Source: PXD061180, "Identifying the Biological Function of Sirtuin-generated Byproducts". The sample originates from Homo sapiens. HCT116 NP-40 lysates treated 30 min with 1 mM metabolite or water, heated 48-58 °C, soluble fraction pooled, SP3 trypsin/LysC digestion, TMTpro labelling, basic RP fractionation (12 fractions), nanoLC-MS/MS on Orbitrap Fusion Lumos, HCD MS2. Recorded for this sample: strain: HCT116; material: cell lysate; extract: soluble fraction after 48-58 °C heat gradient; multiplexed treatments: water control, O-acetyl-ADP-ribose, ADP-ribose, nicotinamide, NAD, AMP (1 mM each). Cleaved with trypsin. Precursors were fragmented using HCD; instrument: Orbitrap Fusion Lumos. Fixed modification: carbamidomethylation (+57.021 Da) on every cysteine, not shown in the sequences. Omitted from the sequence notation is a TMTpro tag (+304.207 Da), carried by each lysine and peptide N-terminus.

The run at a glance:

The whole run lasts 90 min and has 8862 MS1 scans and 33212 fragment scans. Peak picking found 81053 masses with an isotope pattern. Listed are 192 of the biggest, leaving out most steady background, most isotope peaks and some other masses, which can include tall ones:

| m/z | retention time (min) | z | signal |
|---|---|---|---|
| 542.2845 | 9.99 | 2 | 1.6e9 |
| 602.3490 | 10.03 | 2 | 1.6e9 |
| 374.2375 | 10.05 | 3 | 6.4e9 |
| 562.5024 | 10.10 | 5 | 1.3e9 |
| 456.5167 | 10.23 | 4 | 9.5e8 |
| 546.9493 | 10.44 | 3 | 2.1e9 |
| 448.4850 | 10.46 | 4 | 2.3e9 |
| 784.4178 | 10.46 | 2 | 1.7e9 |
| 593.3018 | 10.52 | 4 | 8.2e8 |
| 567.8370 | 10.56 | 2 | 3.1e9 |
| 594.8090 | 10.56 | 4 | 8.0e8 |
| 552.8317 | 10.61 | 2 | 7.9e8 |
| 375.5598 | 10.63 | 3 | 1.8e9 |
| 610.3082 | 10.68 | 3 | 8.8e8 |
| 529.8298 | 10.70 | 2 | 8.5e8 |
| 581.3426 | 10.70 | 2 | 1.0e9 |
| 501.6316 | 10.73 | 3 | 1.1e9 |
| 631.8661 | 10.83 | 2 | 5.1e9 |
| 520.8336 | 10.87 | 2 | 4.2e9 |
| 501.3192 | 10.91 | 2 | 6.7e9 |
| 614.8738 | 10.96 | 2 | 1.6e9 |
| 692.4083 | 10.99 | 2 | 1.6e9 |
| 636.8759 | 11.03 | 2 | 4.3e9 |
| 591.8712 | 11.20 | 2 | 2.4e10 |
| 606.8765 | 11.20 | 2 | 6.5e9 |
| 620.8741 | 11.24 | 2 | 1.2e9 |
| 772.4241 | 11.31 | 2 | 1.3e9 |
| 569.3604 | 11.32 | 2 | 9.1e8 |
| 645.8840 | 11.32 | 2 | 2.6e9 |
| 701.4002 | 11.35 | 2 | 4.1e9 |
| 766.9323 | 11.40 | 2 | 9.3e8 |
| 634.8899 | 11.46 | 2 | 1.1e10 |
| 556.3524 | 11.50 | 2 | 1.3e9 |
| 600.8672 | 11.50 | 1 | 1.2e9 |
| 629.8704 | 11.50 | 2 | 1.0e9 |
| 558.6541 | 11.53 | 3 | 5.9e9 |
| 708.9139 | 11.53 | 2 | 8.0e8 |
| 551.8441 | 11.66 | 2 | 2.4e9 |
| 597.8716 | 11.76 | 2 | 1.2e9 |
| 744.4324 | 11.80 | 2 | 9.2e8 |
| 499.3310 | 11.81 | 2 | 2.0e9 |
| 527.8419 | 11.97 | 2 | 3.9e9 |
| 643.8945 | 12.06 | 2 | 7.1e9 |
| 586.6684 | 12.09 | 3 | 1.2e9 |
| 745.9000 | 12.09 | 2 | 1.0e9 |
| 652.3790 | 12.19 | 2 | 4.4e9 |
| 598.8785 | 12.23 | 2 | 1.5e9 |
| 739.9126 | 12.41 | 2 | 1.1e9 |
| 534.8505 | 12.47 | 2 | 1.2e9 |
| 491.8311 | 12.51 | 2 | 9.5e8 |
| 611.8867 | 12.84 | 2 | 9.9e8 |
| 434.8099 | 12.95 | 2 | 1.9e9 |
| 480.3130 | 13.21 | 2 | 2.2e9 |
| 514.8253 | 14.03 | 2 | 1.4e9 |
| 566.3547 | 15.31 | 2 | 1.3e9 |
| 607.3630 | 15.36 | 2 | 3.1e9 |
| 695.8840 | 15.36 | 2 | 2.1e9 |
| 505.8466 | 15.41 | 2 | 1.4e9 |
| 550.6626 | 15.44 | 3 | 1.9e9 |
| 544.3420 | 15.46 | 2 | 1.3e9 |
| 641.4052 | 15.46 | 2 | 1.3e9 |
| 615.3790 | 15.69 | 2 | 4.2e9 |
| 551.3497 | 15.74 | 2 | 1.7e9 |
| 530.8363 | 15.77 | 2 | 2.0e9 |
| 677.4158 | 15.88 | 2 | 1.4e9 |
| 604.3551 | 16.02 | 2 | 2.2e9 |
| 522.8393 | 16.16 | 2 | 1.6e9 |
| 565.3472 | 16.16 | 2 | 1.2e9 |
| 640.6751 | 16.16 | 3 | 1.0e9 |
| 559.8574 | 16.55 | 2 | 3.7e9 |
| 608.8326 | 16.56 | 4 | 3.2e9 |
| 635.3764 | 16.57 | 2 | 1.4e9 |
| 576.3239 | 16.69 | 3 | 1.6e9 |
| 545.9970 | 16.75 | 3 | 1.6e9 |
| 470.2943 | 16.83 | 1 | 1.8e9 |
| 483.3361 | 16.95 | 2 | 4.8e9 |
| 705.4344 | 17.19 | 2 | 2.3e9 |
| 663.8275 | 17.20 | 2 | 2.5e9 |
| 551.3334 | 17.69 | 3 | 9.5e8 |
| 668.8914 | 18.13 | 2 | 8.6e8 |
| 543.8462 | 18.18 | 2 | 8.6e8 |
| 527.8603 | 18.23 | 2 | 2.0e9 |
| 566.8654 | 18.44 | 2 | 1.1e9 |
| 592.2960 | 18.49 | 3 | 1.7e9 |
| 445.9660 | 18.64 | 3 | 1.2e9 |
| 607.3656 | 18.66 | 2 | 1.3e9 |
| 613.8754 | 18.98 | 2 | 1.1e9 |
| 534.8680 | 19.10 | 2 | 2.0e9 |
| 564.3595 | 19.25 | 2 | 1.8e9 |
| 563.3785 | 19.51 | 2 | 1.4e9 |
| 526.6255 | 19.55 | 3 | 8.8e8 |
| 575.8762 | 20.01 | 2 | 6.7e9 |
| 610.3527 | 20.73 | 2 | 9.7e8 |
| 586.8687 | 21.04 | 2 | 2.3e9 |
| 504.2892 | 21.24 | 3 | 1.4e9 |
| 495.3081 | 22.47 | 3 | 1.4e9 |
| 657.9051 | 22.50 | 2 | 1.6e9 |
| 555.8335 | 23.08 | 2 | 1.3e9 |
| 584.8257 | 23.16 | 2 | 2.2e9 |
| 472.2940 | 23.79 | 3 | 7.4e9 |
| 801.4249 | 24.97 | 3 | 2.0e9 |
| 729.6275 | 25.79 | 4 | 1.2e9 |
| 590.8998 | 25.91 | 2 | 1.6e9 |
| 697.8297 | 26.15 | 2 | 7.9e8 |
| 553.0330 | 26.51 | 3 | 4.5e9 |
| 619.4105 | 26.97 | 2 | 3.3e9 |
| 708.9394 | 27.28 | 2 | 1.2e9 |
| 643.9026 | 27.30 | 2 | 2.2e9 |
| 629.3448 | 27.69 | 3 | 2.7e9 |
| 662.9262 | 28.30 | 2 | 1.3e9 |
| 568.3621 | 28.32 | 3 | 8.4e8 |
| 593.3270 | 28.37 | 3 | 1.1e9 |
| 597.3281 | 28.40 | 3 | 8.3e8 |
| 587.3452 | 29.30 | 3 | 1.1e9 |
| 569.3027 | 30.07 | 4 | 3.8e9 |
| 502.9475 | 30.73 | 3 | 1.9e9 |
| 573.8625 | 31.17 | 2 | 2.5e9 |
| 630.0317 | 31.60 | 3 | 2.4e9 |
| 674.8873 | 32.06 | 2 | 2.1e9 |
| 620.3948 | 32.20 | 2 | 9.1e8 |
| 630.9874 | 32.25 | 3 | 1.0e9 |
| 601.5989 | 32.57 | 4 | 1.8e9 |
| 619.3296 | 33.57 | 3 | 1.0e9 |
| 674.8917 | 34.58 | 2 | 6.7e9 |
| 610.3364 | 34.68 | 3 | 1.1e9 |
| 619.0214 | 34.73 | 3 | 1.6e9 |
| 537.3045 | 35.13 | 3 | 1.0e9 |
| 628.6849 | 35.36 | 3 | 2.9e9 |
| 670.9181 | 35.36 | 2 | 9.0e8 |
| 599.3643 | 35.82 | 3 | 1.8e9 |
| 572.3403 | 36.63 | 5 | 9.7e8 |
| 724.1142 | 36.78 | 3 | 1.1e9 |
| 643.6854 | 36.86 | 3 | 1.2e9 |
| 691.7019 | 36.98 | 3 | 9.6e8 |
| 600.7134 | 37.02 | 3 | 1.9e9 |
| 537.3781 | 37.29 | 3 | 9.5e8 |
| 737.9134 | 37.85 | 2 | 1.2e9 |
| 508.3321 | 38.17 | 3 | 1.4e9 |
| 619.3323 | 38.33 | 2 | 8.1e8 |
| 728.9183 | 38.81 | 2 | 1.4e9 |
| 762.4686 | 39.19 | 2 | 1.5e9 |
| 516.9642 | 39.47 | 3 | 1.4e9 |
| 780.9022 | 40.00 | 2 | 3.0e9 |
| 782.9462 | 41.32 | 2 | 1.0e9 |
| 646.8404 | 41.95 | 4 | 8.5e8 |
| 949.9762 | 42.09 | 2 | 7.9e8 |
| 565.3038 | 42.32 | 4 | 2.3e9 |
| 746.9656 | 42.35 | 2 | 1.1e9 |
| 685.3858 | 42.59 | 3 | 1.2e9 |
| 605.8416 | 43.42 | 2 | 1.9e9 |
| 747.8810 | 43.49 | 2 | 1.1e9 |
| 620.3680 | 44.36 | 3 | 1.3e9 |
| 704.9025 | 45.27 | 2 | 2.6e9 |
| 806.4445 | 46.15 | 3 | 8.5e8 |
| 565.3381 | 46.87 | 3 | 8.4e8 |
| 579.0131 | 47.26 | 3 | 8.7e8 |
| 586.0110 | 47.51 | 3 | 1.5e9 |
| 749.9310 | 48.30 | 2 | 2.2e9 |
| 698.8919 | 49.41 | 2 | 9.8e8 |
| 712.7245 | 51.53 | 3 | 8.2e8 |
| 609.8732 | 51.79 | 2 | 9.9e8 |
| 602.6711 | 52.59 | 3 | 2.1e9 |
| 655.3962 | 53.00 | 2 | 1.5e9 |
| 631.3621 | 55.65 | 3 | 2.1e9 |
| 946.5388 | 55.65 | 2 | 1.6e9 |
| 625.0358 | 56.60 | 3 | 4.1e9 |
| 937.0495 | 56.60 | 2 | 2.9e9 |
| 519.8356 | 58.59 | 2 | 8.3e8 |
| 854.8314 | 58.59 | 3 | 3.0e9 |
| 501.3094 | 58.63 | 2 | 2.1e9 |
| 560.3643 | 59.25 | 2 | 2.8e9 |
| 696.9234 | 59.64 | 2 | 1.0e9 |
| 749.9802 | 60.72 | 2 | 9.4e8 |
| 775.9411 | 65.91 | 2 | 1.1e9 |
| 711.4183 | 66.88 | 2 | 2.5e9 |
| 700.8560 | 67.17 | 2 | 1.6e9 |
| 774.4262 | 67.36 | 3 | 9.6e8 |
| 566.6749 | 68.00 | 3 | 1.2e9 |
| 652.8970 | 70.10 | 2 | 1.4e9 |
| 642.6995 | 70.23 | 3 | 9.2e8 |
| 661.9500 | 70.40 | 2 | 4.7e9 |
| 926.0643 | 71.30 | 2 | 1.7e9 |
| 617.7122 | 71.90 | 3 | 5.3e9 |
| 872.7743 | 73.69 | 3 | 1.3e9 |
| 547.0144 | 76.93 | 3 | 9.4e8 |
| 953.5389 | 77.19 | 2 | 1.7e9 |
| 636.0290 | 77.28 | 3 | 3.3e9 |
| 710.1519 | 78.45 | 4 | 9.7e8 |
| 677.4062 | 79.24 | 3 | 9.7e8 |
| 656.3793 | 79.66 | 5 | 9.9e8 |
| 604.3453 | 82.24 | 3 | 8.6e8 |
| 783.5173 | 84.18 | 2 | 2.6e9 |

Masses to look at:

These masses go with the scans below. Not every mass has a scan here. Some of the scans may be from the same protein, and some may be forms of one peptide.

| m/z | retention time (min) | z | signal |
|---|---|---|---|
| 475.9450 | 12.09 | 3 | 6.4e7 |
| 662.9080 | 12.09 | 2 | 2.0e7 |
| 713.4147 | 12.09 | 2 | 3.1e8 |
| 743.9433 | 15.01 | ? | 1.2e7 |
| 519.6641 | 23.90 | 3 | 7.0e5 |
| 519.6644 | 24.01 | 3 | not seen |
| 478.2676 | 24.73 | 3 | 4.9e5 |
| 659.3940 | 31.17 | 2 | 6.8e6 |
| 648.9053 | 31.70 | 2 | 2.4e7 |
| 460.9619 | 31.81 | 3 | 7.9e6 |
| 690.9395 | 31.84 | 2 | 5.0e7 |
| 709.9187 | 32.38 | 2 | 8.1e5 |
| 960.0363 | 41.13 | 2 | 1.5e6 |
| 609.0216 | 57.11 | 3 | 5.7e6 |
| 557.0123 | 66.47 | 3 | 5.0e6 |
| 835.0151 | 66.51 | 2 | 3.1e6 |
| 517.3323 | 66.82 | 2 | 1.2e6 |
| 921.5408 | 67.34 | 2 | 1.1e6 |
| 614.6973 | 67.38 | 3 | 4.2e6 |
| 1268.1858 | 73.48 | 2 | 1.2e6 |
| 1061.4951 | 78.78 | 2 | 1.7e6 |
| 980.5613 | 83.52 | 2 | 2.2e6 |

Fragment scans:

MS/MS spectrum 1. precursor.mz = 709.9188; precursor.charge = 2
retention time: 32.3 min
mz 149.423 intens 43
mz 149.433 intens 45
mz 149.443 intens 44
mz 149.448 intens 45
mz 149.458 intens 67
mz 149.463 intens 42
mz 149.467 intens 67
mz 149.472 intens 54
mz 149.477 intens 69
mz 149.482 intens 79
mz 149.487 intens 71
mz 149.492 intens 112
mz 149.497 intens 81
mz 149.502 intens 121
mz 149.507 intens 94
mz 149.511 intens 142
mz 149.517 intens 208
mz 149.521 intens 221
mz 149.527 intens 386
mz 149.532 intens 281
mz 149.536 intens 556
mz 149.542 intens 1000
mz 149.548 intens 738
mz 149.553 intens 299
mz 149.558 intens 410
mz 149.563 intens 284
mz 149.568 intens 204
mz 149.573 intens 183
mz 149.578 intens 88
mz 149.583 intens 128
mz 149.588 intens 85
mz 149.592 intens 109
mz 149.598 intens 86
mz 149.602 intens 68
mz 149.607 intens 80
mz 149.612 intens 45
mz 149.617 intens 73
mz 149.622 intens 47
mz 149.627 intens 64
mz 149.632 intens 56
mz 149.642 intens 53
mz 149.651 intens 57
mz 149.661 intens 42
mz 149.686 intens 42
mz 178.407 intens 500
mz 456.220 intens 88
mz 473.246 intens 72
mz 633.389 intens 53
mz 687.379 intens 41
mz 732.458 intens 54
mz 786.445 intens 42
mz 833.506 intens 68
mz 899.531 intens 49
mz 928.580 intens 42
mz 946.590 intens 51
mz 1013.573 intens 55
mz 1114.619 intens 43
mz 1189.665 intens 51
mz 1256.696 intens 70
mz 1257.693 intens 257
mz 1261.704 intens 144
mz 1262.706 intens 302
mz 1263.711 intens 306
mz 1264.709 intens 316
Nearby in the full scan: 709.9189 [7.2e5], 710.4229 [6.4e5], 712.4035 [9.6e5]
Candidates, best first:
  TNLVTLPNSR (prob. 0.90)
Source protein: E3 ubiquitin-protein ligase UBR5 (UBR5, O95071)
Peak assignments:
m/z 456.220: y4-NH3+
m/z 473.246: y4+
m/z 633.389: b3+
m/z 687.379: y6+
m/z 732.458: b4+
m/z 786.445: y7+
m/z 833.506: b5+
m/z 899.531: y8+
m/z 928.580: b6-H2O+
m/z 946.590: b6+
m/z 1013.573: y9+

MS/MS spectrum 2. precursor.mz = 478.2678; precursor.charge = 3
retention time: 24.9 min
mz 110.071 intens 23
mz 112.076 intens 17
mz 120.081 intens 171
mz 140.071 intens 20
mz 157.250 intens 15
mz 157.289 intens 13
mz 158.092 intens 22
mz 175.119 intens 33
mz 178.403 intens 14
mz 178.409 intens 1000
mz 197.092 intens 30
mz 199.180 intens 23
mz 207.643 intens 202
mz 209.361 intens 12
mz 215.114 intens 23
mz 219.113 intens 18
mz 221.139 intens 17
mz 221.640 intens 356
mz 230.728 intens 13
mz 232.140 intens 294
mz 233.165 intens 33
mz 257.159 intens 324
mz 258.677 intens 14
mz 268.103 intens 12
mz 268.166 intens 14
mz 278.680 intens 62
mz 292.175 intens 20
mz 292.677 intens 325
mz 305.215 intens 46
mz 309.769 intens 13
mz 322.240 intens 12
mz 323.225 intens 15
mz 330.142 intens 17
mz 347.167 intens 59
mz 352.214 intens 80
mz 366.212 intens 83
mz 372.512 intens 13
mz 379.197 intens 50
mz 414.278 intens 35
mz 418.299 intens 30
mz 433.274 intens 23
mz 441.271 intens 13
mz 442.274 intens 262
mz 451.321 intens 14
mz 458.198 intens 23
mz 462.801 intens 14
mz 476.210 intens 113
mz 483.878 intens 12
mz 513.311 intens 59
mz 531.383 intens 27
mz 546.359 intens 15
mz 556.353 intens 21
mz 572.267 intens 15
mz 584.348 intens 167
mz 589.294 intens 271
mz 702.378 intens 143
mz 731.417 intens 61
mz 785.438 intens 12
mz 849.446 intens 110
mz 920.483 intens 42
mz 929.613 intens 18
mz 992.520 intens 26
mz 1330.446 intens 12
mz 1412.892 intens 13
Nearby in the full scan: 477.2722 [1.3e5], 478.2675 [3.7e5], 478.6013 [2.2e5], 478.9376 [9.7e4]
Candidates, best first:
  HAAFLLEDGR (prob. 0.99)
Source protein: E3 ubiquitin-protein ligase UBR5 (UBR5, O95071)
Peak assignments:
m/z 110.071: imm(H)
m/z 120.081: imm(F)
m/z 158.092: y1-NH3+
m/z 175.119: y1+
m/z 215.114: y2-NH3+
m/z 219.113: internal AF
m/z 221.640: b1++
m/z 232.140: y2+
m/z 257.159: b2++
m/z 292.677: b3++
m/z 305.215: whole tag
m/z 330.142: y3-NH3+
m/z 347.167: y3+
m/z 366.212: b4++
m/z 414.278: a1+
m/z 442.274: b1+
m/z 458.198: y4-H2O+
m/z 476.210: y4+
m/z 513.311: b2+
m/z 556.353: a3+
m/z 572.267: y5-NH3+
m/z 584.348: b3+
m/z 589.294: y5+
m/z 702.378: y6+
m/z 731.417: b4+
m/z 849.446: y7+
m/z 920.483: y8+

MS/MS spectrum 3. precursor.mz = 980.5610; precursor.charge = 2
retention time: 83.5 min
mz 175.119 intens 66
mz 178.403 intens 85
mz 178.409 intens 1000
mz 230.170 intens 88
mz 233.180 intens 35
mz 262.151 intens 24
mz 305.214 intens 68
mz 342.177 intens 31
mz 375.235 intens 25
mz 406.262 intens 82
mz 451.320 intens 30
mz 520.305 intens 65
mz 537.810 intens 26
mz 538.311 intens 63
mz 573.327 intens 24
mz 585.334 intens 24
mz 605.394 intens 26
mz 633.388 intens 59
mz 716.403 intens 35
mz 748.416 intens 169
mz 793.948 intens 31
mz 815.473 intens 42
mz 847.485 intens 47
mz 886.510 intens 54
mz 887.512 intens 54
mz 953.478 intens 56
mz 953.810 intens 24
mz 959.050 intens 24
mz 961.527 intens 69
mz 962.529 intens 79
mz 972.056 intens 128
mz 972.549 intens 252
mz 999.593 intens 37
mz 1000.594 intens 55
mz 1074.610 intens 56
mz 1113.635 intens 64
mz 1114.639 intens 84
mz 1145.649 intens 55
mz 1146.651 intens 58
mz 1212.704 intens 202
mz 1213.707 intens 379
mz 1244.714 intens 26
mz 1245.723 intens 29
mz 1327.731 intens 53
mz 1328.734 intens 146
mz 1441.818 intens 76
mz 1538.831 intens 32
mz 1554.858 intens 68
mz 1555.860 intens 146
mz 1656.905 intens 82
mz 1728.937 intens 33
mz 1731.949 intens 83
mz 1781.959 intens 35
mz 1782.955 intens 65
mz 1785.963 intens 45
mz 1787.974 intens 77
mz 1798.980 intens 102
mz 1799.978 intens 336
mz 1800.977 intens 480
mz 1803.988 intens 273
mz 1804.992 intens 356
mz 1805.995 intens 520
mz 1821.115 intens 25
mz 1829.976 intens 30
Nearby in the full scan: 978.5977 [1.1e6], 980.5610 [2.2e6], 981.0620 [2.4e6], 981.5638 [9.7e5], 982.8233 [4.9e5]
Candidates, best first:
  TNLDVNLAVNNLLSR (prob. 0.99)
Source protein: E3 ubiquitin-protein ligase UBR5 (UBR5, O95071)
Peak assignments:
m/z 175.119: y1+
m/z 262.151: y2+
m/z 305.214: whole tag
m/z 342.177: internal NNL
m/z 375.235: y3+
m/z 406.262: b1+
m/z 520.305: b2+
m/z 585.334: y5-NH3+
m/z 605.394: a3+
m/z 633.388: b3+
m/z 716.403: y6+
m/z 748.416: b4+
m/z 815.473: y7+
m/z 847.485: b5+
m/z 886.510: y8+
m/z 887.512: y8+ isotope
m/z 961.527: b6+
m/z 962.529: b6+ isotope
m/z 999.593: y9+
m/z 1074.610: b7+
m/z 1113.635: y10+
m/z 1114.639: y10+ isotope
m/z 1145.649: b8+
m/z 1146.651: b8+ isotope
m/z 1212.704: y11+
m/z 1244.714: b9+
m/z 1245.723: b9+ isotope
m/z 1327.731: y12+
m/z 1554.858: y14+

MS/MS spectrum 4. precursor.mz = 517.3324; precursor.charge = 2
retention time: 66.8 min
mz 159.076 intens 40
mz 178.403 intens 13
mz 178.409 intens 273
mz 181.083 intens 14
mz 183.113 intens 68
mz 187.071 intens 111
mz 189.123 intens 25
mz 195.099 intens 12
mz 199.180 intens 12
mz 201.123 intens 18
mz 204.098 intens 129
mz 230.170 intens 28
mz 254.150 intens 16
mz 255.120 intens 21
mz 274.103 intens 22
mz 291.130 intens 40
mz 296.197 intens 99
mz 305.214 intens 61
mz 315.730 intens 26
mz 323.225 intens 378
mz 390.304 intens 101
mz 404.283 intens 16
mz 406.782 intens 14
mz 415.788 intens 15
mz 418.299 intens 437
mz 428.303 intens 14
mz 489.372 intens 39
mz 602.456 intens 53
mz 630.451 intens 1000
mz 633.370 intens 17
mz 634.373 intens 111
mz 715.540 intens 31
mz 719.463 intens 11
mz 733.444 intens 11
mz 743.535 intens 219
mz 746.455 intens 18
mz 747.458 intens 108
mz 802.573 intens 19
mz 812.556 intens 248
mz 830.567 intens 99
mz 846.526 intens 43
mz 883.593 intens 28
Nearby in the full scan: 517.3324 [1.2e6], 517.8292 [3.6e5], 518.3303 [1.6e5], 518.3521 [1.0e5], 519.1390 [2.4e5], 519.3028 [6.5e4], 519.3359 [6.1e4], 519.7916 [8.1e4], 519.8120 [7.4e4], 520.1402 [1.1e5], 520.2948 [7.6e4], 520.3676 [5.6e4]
Candidates, best first:
  IVLLSAN (prob. 0.90)
Source protein: E3 ubiquitin-protein ligase UBR5 (UBR5, O95071)
Peak assignments:
m/z 159.076: internal SA
m/z 183.113: internal LS-H2O
m/z 187.071: y2-NH3+
m/z 201.123: internal LS
m/z 204.098: y2+
m/z 274.103: y3-NH3+
m/z 291.130: y3+
m/z 305.214: whole tag
m/z 390.304: a1+
m/z 418.299: b1+
m/z 489.372: a2+
m/z 602.456: a3+
m/z 630.451: b3+
m/z 715.540: a4+
m/z 743.535: b4+
m/z 802.573: a5+
m/z 812.556: b5-H2O+
m/z 830.567: b5+
m/z 883.593: b6-H2O+

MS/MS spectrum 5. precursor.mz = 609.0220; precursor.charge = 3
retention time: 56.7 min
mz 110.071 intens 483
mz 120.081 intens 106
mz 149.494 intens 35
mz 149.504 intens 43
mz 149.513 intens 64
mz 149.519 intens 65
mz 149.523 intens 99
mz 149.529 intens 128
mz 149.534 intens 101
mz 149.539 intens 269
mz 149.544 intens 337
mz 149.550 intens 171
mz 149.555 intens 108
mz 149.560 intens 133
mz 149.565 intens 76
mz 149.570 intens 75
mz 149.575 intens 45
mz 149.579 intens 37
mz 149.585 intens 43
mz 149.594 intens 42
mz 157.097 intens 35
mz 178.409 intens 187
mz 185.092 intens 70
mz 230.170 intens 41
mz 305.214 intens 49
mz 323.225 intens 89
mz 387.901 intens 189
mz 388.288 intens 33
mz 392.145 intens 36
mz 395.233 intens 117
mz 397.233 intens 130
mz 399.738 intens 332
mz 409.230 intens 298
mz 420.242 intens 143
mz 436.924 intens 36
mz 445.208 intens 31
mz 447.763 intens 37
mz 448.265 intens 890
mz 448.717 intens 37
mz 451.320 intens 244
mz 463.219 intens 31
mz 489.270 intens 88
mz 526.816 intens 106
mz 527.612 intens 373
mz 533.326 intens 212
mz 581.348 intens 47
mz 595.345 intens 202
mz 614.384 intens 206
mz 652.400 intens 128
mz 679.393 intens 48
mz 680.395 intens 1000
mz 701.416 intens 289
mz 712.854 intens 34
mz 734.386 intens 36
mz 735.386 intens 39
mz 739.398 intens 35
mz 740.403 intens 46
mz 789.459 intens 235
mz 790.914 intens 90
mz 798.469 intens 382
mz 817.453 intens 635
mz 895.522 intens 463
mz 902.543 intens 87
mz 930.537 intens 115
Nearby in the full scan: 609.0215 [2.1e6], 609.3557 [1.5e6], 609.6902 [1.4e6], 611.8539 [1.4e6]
Candidates, best first:
  DLFHIPPSYK (prob. 0.99)
Source protein: Apoptosis inhibitor 5 (API5, Q9BZZ5)
Peak assignments:
m/z 110.071: imm(H)
m/z 120.081: imm(F)
m/z 157.097: internal PS-CO
m/z 185.092: internal PS
m/z 305.214: whole tag
m/z 399.738: y4++
m/z 409.230: b4++
m/z 420.242: b1+
m/z 445.208: internal PPSY
m/z 448.265: y5++
m/z 451.320: y1+
m/z 533.326: b2+
m/z 614.384: y2+
m/z 652.400: a3+
m/z 680.395: b3+
m/z 701.416: y3+
m/z 789.459: a4+
m/z 798.469: y4+
m/z 817.453: b4+
m/z 895.522: y5+
m/z 902.543: a5+
m/z 930.537: b5+

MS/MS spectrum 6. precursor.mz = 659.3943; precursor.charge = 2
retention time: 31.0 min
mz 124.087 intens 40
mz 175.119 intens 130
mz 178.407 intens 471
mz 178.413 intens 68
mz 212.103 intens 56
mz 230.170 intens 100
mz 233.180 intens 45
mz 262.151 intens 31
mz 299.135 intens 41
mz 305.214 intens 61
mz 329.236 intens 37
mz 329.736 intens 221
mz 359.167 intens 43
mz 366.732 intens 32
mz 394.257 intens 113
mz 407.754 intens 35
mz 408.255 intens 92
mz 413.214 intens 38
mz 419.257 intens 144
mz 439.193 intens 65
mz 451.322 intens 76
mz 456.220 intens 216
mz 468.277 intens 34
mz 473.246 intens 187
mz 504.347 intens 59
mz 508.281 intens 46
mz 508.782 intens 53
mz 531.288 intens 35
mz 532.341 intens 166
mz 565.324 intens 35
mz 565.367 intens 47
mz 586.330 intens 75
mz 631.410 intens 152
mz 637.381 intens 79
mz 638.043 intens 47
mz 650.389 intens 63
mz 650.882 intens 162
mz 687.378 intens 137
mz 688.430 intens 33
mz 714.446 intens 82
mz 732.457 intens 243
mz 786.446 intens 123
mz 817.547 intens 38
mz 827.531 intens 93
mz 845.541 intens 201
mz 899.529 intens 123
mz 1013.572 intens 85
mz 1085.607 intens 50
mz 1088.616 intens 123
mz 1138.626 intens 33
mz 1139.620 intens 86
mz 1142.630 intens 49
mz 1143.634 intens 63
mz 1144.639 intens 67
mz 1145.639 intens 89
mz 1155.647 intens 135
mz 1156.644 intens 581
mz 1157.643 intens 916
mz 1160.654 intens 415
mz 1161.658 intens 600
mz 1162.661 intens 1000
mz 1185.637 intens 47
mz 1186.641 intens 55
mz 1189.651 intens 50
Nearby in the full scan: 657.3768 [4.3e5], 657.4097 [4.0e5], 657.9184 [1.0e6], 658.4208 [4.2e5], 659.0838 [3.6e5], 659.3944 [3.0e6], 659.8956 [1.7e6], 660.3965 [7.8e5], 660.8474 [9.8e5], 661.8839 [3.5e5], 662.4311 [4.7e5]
Relative to scan 1, this peptide measures about 101.05 Da lighter. Shared peaks include scan 1's y4+, y6+, y7+ and y8+. Moved by the same mass: that scan's b3+ to 532.341 (b2+ here), b4+ to 631.410 (b3+ here), b5+ to 732.457 (b4+ here), b6+ to 845.541 (b5+ here).
Candidates, best first:
  NLVTLPNSR (prob. 0.99)
Source protein: E3 ubiquitin-protein ligase UBR5 (UBR5, O95071)
Peak assignments:
m/z 175.119: y1+
m/z 262.151: y2+
m/z 299.135: internal PNS
m/z 305.214: whole tag
m/z 359.167: y3-NH3+
m/z 419.257: b1+
m/z 456.220: y4-NH3+
m/z 473.246: y4+
m/z 504.347: a2+
m/z 532.341: b2+
m/z 586.330: y5+
m/z 631.410: b3+
m/z 650.389: precursor-H2O++
m/z 650.882: precursor-NH3++
m/z 687.378: y6+
m/z 714.446: b4-H2O+
m/z 732.457: b4+
m/z 786.446: y7+
m/z 817.547: a5+
m/z 827.531: b5-H2O+
m/z 845.541: b5+
m/z 899.529: y8+

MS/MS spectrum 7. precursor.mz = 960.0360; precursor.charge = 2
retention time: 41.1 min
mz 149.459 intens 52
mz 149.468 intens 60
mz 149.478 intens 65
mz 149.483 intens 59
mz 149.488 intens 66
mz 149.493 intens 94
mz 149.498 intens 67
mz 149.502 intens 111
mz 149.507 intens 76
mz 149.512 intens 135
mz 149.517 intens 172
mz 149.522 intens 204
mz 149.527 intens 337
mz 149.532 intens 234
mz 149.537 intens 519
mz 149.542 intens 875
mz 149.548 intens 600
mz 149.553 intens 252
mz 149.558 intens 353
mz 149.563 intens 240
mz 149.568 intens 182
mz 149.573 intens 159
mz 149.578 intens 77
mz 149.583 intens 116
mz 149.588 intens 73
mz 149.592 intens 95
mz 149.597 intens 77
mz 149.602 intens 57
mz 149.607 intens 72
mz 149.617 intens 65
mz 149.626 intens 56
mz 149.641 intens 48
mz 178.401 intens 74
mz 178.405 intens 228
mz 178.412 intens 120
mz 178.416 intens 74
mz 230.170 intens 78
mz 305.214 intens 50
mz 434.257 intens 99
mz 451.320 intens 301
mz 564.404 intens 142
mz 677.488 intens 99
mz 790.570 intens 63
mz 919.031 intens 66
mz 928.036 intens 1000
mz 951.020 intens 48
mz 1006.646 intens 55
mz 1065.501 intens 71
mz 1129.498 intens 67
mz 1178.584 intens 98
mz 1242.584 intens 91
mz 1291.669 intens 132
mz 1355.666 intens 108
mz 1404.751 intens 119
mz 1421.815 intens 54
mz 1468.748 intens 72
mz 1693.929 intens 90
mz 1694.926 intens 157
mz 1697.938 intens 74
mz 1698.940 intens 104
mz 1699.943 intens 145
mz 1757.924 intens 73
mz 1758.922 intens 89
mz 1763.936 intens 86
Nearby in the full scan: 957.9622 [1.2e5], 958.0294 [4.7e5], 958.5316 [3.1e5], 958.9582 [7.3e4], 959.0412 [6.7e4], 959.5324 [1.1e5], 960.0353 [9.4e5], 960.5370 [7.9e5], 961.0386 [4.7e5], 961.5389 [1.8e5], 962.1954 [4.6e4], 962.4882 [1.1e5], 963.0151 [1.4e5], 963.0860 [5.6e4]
Candidates, best first:
  EM(ox)SGSTSELLIK (prob. 0.90)
Source protein: E3 ubiquitin-protein ligase RAD18 (RAD18, Q9NS91)
Peak assignments:
m/z 305.214: whole tag
m/z 434.257: b1+
m/z 451.320: y1+
m/z 564.404: y2+
m/z 677.488: y3+
m/z 790.570: y4+
m/z 928.036: precursor-CH4SO++
m/z 1006.646: y6+
m/z 1065.501: b8-CH4SO+
m/z 1129.498: b8+
m/z 1178.584: b9-CH4SO+
m/z 1242.584: b9+
m/z 1291.669: b10-CH4SO+
m/z 1355.666: b10+
m/z 1404.751: b11-CH4SO+
m/z 1421.815: y11-CH4SO+
m/z 1468.748: b11+

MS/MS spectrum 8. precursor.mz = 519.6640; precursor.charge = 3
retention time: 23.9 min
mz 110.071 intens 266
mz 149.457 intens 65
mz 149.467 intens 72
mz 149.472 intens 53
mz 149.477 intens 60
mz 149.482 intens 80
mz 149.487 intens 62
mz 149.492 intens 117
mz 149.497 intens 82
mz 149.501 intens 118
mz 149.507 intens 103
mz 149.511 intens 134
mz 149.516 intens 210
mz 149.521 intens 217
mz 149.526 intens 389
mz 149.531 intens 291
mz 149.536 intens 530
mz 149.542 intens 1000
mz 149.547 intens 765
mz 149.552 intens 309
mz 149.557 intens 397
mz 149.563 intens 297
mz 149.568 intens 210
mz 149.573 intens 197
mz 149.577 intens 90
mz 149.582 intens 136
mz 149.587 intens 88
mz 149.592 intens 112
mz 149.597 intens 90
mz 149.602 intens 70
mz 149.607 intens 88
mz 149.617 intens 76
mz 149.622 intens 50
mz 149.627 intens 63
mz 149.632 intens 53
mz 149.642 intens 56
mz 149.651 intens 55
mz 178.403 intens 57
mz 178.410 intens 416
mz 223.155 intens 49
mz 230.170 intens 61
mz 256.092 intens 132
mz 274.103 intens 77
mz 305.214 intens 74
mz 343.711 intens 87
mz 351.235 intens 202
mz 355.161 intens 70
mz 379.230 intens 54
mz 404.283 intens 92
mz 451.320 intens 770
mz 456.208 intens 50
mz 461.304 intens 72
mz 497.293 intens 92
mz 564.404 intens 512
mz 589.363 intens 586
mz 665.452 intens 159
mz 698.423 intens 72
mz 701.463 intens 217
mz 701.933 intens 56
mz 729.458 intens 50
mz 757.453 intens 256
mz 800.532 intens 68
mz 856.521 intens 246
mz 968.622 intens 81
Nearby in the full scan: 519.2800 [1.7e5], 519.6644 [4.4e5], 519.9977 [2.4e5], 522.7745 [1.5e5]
Candidates, best first:
  VGQPAVHLK (prob. 0.99)
Source protein: Calpain-1 catalytic subunit (CAPN1, P07384)
Peak assignments:
m/z 110.071: imm(H)
m/z 305.214: whole tag
m/z 351.235: y3++
m/z 404.283: b1+
m/z 451.320: y1+
m/z 461.304: b2+
m/z 497.293: b7++
m/z 564.404: y2+
m/z 589.363: b3+
m/z 701.463: y3+
m/z 729.458: a5+
m/z 757.453: b5+
m/z 800.532: y4+
m/z 856.521: b6+
m/z 968.622: y6+

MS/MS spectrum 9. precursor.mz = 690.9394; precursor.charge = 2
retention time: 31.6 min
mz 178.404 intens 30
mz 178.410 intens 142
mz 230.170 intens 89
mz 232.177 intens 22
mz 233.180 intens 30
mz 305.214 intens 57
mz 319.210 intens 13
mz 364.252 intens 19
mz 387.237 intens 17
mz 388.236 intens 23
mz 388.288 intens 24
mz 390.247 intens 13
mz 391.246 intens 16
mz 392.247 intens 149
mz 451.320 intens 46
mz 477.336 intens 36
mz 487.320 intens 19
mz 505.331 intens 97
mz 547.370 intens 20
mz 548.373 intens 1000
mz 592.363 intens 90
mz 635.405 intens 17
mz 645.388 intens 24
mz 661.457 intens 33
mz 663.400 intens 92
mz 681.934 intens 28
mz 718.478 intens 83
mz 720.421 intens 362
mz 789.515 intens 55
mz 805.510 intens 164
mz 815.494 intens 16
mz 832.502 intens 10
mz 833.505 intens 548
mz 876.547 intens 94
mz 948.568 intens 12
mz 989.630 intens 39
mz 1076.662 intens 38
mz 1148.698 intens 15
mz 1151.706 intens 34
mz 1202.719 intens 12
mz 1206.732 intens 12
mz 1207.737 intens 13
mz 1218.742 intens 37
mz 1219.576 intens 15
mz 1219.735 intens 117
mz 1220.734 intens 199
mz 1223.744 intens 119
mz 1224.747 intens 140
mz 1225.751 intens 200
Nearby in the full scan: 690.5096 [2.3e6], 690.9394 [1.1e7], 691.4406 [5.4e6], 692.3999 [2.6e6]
Candidates, best first:
  SISAGIPK (prob. 0.99)
Source protein: E3 ubiquitin-protein ligase UBR5 (UBR5, O95071)
Peak assignments:
m/z 305.214: whole tag
m/z 364.252: a1+
m/z 392.247: b1+
m/z 451.320: y1+
m/z 477.336: a2+
m/z 487.320: b2-H2O+
m/z 505.331: b2+
m/z 548.373: y2+
m/z 592.363: b3+
m/z 635.405: a4+
m/z 645.388: b4-H2O+
m/z 661.457: y3+
m/z 663.400: b4+
m/z 681.934: precursor-H2O++
m/z 718.478: y4+
m/z 720.421: b5+
m/z 789.515: y5+
m/z 805.510: a6+
m/z 815.494: b6-H2O+
m/z 833.505: b6+
m/z 876.547: y6+
m/z 989.630: y7+

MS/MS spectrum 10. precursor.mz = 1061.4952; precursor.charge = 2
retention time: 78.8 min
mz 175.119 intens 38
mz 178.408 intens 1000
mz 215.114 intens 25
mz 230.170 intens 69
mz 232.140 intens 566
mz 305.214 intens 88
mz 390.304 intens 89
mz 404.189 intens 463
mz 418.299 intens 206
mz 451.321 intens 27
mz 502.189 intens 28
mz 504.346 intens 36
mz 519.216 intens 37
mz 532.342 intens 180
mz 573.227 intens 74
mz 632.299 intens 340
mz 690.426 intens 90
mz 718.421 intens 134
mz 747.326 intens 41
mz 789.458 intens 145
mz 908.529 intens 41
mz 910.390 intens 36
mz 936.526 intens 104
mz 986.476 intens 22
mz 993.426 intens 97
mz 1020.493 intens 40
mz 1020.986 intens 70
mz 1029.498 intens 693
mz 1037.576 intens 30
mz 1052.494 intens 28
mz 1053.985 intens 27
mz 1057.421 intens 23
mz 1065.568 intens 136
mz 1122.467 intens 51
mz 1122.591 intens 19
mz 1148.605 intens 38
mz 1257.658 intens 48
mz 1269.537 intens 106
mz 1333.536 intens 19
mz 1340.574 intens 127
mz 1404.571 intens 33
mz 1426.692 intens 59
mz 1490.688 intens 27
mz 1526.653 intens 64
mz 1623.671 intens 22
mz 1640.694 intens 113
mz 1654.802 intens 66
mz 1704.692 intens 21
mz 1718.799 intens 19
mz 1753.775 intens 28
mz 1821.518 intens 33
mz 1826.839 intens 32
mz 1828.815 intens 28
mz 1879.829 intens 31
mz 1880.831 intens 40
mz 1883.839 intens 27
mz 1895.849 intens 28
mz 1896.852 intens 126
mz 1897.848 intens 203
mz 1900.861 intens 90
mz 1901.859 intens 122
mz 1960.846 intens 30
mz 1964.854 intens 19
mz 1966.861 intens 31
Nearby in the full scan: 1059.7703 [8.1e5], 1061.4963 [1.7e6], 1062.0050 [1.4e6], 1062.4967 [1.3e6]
Candidates, best first:
  LNWAFEM(ox)YDLDGDGR (prob. 0.99)
Source protein: Hippocalcin-like protein 4 (HPCAL4, Q9UM19)
Peak assignments:
m/z 175.119: y1+
m/z 215.114: y2-NH3+
m/z 232.140: y2+
m/z 305.214: whole tag
m/z 390.304: a1+
m/z 404.189: y4+
m/z 418.299: b1+
m/z 502.189: y5-NH3+
m/z 504.346: a2+
m/z 519.216: y5+
m/z 532.342: b2+
m/z 632.299: y6+
m/z 690.426: a3+
m/z 718.421: b3+
m/z 747.326: y7+
m/z 789.458: b4+
m/z 908.529: a5+
m/z 910.390: y8+
m/z 936.526: b5+
m/z 993.426: y9-CH4SO+
m/z 1029.498: precursor-CH4SO++
m/z 1037.576: a6+
m/z 1052.494: precursor-H2O++
m/z 1057.421: y9+
m/z 1065.568: b6+
m/z 1122.467: y10-CH4SO+
m/z 1148.605: b7-CH4SO+
m/z 1269.537: y11-CH4SO+
m/z 1333.536: y11+
m/z 1340.574: y12-CH4SO+
m/z 1404.571: y12+
m/z 1426.692: b9-CH4SO+
m/z 1490.688: b9+
m/z 1526.653: y13-CH4SO+
m/z 1640.694: y14-CH4SO+
m/z 1654.802: b11-CH4SO+
m/z 1704.692: y14+
m/z 1718.799: b11+

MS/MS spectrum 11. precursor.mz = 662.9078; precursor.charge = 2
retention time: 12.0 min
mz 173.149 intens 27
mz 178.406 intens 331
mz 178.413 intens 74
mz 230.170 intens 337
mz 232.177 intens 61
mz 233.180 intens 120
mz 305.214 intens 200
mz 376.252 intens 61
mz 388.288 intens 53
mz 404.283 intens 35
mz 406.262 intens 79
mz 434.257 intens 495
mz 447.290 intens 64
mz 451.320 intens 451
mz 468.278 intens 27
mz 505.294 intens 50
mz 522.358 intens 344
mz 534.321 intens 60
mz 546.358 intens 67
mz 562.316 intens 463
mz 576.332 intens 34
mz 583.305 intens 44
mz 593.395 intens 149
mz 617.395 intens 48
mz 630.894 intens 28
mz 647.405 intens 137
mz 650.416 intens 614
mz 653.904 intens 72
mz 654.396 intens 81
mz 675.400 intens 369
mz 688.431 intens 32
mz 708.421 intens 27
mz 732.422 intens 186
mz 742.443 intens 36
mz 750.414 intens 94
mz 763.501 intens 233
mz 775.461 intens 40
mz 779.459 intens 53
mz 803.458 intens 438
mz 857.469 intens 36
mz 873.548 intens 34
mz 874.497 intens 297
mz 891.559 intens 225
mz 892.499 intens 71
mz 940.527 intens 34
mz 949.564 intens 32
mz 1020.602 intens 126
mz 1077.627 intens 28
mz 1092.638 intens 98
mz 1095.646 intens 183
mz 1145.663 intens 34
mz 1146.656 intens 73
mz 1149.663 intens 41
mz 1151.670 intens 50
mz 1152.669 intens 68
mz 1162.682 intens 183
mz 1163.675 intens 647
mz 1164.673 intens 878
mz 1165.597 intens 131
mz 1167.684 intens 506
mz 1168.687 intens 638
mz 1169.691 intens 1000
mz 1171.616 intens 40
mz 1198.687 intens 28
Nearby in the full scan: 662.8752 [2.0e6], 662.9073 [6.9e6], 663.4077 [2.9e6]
Candidates, best first:
  AAVAADAK (prob. 0.90)
Source protein: Glutathione hydrolase 1 proenzyme (GGT1, P19440) (or a close relative)
Peak assignments:
m/z 305.214: whole tag
m/z 376.252: b1+
m/z 447.290: b2+
m/z 451.320: y1+
m/z 522.358: y2+
m/z 546.358: b3+
m/z 617.395: b4+
m/z 653.904: precursor-H2O++
m/z 654.396: precursor-NH3++
m/z 688.431: b5+
m/z 708.421: y4+
m/z 775.461: a6+
m/z 779.459: y5+
m/z 803.458: b6+
m/z 874.497: b7+
m/z 949.564: y7+
Further peaks fit a co-eluting peptide: EQIGAAK, 2+, precursor 662.91. Ions: b2+ 562.316, y3+ 593.395, y4+ 650.416, b3+ 675.400, b4+ 732.422, y5+ 763.501, y6+ 891.559

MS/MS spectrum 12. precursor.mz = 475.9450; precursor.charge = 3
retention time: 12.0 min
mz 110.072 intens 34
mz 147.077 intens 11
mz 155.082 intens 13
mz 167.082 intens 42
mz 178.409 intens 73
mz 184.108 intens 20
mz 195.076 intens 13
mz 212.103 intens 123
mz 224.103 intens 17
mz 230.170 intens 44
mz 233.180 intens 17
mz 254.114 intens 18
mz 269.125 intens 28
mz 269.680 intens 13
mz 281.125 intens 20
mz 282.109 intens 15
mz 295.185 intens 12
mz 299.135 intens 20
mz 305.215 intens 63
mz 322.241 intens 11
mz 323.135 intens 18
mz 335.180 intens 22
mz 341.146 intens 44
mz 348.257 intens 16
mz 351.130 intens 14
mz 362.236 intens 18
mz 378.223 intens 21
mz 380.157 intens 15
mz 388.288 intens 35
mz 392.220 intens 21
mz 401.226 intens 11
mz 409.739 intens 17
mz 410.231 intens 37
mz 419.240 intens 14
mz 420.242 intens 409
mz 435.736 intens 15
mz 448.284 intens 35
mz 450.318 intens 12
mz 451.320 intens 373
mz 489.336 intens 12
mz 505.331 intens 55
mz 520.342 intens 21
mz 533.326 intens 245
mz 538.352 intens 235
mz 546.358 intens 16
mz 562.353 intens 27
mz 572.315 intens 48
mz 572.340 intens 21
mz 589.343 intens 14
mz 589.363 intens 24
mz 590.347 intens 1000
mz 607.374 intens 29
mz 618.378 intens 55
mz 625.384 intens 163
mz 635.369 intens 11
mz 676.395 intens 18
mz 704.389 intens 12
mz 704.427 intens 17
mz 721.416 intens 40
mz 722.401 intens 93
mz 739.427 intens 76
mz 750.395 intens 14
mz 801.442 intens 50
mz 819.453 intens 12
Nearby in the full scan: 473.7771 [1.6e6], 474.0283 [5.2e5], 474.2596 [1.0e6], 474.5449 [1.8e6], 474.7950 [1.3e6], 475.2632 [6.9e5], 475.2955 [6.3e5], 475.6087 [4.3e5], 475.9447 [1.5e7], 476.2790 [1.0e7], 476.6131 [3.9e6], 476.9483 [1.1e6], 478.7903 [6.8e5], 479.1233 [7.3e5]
Candidates, best first:
  DLGPNSSK (prob. 0.99)
Source protein: Calpain-1 catalytic subunit (CAPN1, P07384)
Peak assignments:
m/z 155.082: internal GP
m/z 184.108: internal PN-CO
m/z 212.103: internal PN
m/z 269.125: internal GPN
m/z 269.680: y2++
m/z 281.125: internal PNS-H2O
m/z 299.135: internal PNS
m/z 305.215: whole tag
m/z 409.739: y5-H2O++
m/z 410.231: y5-NH3++
m/z 420.242: b1+
m/z 451.320: y1+
m/z 505.331: a2+
m/z 520.342: y2-H2O+
m/z 533.326: b2+
m/z 538.352: y2+
m/z 562.353: a3+
m/z 572.340: b3-H2O+
m/z 590.347: b3+
m/z 607.374: y3-H2O+
m/z 625.384: y3+
m/z 721.416: y4-H2O+
m/z 722.401: y4-NH3+
m/z 739.427: y4+
m/z 801.442: b5+
m/z 819.453: y5-NH3+

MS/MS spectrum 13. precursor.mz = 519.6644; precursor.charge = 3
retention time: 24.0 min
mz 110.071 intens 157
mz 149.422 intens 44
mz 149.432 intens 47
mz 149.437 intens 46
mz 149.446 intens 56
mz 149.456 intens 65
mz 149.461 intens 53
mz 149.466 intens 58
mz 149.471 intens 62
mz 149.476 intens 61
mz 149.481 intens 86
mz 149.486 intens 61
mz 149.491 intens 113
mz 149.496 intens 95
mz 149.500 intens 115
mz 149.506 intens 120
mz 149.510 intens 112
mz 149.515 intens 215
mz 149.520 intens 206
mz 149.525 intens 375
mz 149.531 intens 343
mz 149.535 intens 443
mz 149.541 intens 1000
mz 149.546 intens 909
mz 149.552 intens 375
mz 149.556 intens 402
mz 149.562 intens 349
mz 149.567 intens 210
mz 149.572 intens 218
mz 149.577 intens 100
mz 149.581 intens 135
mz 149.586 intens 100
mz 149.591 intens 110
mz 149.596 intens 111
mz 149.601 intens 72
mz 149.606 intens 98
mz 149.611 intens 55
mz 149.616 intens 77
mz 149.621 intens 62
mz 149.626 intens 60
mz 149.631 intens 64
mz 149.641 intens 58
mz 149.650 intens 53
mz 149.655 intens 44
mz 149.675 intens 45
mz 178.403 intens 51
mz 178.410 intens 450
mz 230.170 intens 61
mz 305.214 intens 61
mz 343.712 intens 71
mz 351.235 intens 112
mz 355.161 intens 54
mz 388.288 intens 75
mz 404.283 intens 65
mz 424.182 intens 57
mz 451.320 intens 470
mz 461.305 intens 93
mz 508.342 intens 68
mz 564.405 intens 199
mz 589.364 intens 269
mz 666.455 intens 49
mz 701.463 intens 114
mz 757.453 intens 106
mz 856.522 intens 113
Same precursor as scan 8 and at about the same time. Shared peaks include scan 8's b2+, b3+, b5+, b6+, y1+, y2+, y3+ and y3++.
Candidates, best first:
  VGQPAVHLK (prob. 0.99)
Source protein: Calpain-1 catalytic subunit (CAPN1, P07384)
Peak assignments:
m/z 110.071: imm(H)
m/z 305.214: whole tag
m/z 351.235: y3++
m/z 404.283: b1+
m/z 451.320: y1+
m/z 461.305: b2+
m/z 564.405: y2+
m/z 589.364: b3+
m/z 701.463: y3+
m/z 757.453: b5+
m/z 856.522: b6+

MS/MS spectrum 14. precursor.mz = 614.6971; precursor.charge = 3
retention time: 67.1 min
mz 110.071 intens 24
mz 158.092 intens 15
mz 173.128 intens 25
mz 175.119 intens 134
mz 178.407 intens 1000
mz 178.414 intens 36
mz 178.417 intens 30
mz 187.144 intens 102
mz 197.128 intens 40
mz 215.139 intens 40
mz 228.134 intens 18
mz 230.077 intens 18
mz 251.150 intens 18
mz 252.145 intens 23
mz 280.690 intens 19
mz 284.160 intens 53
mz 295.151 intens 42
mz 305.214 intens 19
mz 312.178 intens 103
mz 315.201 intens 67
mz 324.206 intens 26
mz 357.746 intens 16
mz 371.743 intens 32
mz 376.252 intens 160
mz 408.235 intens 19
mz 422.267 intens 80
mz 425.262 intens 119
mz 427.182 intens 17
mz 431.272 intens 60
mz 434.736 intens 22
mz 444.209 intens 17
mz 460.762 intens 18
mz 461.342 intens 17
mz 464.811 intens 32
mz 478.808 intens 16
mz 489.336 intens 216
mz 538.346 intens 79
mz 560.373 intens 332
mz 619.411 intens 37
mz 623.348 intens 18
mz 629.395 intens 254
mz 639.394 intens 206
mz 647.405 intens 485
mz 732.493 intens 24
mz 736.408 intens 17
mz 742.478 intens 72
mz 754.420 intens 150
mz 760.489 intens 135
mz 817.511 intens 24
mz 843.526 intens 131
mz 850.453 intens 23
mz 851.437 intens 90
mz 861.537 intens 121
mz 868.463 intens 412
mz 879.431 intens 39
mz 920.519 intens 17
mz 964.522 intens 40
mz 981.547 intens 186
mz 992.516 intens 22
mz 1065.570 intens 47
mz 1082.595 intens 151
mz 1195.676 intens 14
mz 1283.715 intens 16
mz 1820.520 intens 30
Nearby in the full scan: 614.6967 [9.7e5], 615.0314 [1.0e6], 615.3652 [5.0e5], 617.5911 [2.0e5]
Candidates, best first:
  AIASLTLNDTLLHR (prob. 0.99)
Source protein: Calpain-1 catalytic subunit (CAPN1, P07384)
Peak assignments:
m/z 110.071: imm(H)
m/z 158.092: y1-NH3+
m/z 175.119: y1+
m/z 187.144: internal LT-CO
m/z 197.128: internal LT-H2O
m/z 215.139: internal LT
m/z 228.134: internal LN
m/z 230.077: internal ND
m/z 251.150: internal LH
m/z 295.151: y2-NH3+
m/z 305.214: whole tag
m/z 312.178: y2+
m/z 376.252: b1+
m/z 408.235: y3-NH3+
m/z 425.262: y3+
m/z 434.736: y7++
m/z 444.209: internal TLND
m/z 461.342: a2+
m/z 489.336: b2+
m/z 538.346: y4+
m/z 560.373: b3+
m/z 619.411: a4+
m/z 629.395: b4-H2O+
m/z 639.394: y5+
m/z 647.405: b4+
m/z 732.493: a5+
m/z 736.408: y6-H2O+
m/z 742.478: b5-H2O+
m/z 754.420: y6+
m/z 760.489: b5+
m/z 843.526: b6-H2O+
m/z 850.453: y7-H2O+
m/z 851.437: y7-NH3+
m/z 861.537: b6+
m/z 868.463: y7+
m/z 964.522: y8-NH3+
m/z 981.547: y8+
m/z 1065.570: y9-NH3+
m/z 1082.595: y9+
m/z 1195.676: y10+

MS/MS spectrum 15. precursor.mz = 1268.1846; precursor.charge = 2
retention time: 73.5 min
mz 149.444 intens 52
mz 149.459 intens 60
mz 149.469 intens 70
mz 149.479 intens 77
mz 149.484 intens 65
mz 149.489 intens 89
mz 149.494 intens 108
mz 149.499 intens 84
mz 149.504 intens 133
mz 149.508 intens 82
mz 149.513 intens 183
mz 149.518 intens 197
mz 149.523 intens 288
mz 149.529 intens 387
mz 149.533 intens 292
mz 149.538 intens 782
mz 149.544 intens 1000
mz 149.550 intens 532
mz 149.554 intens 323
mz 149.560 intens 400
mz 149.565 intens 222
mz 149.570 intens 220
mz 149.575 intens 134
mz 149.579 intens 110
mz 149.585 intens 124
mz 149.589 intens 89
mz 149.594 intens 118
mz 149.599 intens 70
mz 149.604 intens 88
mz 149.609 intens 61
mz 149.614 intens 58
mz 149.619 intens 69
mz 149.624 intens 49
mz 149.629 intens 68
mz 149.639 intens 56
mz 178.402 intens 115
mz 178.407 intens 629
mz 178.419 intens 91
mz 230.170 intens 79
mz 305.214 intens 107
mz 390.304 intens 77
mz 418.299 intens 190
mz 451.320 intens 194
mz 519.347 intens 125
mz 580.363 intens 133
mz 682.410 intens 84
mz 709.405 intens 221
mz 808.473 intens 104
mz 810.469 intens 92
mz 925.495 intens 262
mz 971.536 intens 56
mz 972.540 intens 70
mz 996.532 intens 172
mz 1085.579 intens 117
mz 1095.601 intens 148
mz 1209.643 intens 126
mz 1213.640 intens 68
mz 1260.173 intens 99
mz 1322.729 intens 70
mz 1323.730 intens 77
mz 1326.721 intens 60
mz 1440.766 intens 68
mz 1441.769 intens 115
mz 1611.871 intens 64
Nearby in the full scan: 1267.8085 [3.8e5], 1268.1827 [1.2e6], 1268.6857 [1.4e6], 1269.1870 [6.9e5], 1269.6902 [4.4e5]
Candidates, best first:
  LTYQDAVNLQNYVEEK (prob. 0.99)
Source protein: E3 ubiquitin-protein ligase UBR5 (UBR5, O95071)
Peak assignments:
m/z 305.214: whole tag
m/z 390.304: a1+
m/z 418.299: b1+
m/z 451.320: y1+
m/z 519.347: b2+
m/z 580.363: y2+
m/z 682.410: b3+
m/z 709.405: y3+
m/z 808.473: y4+
m/z 810.469: b4+
m/z 925.495: b5+
m/z 971.536: y5+
m/z 996.532: b6+
m/z 1085.579: y6+
m/z 1095.601: b7+
m/z 1209.643: b8+
m/z 1213.640: y7+
m/z 1322.729: b9+
m/z 1323.730: b9+ isotope
m/z 1326.721: y8+
m/z 1440.766: y9+
m/z 1441.769: y9+ isotope

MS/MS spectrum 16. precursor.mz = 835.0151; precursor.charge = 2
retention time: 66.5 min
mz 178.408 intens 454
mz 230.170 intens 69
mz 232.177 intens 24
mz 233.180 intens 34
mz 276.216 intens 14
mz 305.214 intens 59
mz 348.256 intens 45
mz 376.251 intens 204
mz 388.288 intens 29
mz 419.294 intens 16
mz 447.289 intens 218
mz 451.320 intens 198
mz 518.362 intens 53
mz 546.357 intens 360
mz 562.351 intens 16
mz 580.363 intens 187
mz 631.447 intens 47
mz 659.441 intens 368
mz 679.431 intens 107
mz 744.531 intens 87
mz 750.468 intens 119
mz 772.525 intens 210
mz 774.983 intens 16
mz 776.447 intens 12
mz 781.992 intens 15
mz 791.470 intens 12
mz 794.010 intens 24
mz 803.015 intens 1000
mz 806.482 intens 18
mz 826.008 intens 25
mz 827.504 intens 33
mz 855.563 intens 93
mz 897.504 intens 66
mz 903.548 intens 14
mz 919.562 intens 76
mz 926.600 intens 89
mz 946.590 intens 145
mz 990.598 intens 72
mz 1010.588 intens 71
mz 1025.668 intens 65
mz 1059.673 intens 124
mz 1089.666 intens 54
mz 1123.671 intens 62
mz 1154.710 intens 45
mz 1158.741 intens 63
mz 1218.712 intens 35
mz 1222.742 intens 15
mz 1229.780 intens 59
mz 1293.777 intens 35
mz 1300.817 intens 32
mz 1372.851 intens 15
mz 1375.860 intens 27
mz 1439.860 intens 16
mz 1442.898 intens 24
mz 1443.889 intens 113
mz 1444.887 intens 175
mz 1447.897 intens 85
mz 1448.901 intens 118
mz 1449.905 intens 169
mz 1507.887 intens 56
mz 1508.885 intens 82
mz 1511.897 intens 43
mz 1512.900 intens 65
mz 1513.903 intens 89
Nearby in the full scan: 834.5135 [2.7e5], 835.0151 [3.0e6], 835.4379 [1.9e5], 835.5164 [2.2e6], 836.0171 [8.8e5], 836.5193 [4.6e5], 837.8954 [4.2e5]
Candidates, best first:
  AAVIIM(ox)AVEK (prob. 0.99)
Source protein: E3 ubiquitin-protein ligase UBR5 (UBR5, O95071)
Peak assignments:
m/z 305.214: whole tag
m/z 348.256: a1+
m/z 376.251: b1+
m/z 419.294: a2+
m/z 447.289: b2+
m/z 451.320: y1+
m/z 518.362: a3+
m/z 546.357: b3+
m/z 562.351: y2-H2O+
m/z 580.363: y2+
m/z 631.447: a4+
m/z 659.441: b4+
m/z 679.431: y3+
m/z 744.531: a5+
m/z 750.468: y4+
m/z 772.525: b5+
m/z 803.015: precursor-CH4SO++
m/z 826.008: precursor-H2O++
m/z 855.563: b6-CH4SO+
m/z 897.504: y5+
m/z 919.562: b6+
m/z 926.600: b7-CH4SO+
m/z 946.590: y6-CH4SO+
m/z 990.598: b7+
m/z 1010.588: y6+
m/z 1025.668: b8-CH4SO+
m/z 1059.673: y7-CH4SO+
m/z 1089.666: b8+
m/z 1123.671: y7+
m/z 1154.710: b9-CH4SO+
m/z 1158.741: y8-CH4SO+
m/z 1218.712: b9+
m/z 1222.742: y8+
m/z 1229.780: y9-CH4SO+
m/z 1293.777: y9+

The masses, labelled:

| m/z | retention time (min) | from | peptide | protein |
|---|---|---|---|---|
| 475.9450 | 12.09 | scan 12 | DLGPNSSK | CAPN1 |
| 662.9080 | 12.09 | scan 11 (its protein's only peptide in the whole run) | AAVAADAK | GGT1 (or a close relative) (rests on one peptide) |
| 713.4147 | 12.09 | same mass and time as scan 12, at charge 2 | DLGPNSSK | CAPN1 |
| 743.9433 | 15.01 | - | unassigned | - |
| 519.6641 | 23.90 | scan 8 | VGQPAVHLK | CAPN1 |
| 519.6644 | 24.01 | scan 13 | VGQPAVHLK | CAPN1 |
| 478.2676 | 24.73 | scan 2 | HAAFLLEDGR | UBR5 |
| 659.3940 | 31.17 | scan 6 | NLVTLPNSR | UBR5 |
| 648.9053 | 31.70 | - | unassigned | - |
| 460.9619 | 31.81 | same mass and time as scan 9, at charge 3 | SISAGIPK | UBR5 |
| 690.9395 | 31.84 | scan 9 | SISAGIPK | UBR5 |
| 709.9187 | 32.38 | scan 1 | TNLVTLPNSR | UBR5 |
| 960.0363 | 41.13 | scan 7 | EM(ox)SGSTSELLIK | RAD18 |
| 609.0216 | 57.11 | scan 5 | DLFHIPPSYK | API5 |
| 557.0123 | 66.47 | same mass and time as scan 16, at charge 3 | AAVIIM(ox)AVEK | UBR5 |
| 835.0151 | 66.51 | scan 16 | AAVIIM(ox)AVEK | UBR5 |
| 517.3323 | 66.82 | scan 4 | IVLLSAN | UBR5 |
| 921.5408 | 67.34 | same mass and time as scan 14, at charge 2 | AIASLTLNDTLLHR | CAPN1 |
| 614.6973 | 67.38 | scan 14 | AIASLTLNDTLLHR | CAPN1 |
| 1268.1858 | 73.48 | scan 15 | LTYQDAVNLQNYVEEK | UBR5 |
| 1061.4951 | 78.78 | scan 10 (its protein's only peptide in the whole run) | LNWAFEM(ox)YDLDGDGR | HPCAL4 (rests on one peptide) |
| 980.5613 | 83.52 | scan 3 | TNLDVNLAVNNLLSR | UBR5 |

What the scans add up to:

- Scans 1, 2, 3, 4, 6, 9, 15 and 16: 8 peptides of E3 ubiquitin-protein ligase UBR5 (UBR5, O95071). These scans cover residues 57-66, 212-226, 424-430, 550-557, 864-873, 1262-1271 and 1819-1834 of its 2799 residues.
- Scans 8, 12, 13 and 14: 3 peptides of Calpain-1 catalytic subunit (CAPN1, P07384). These scans cover residues 72-79, 120-133 and 453-461 of its 714 residues.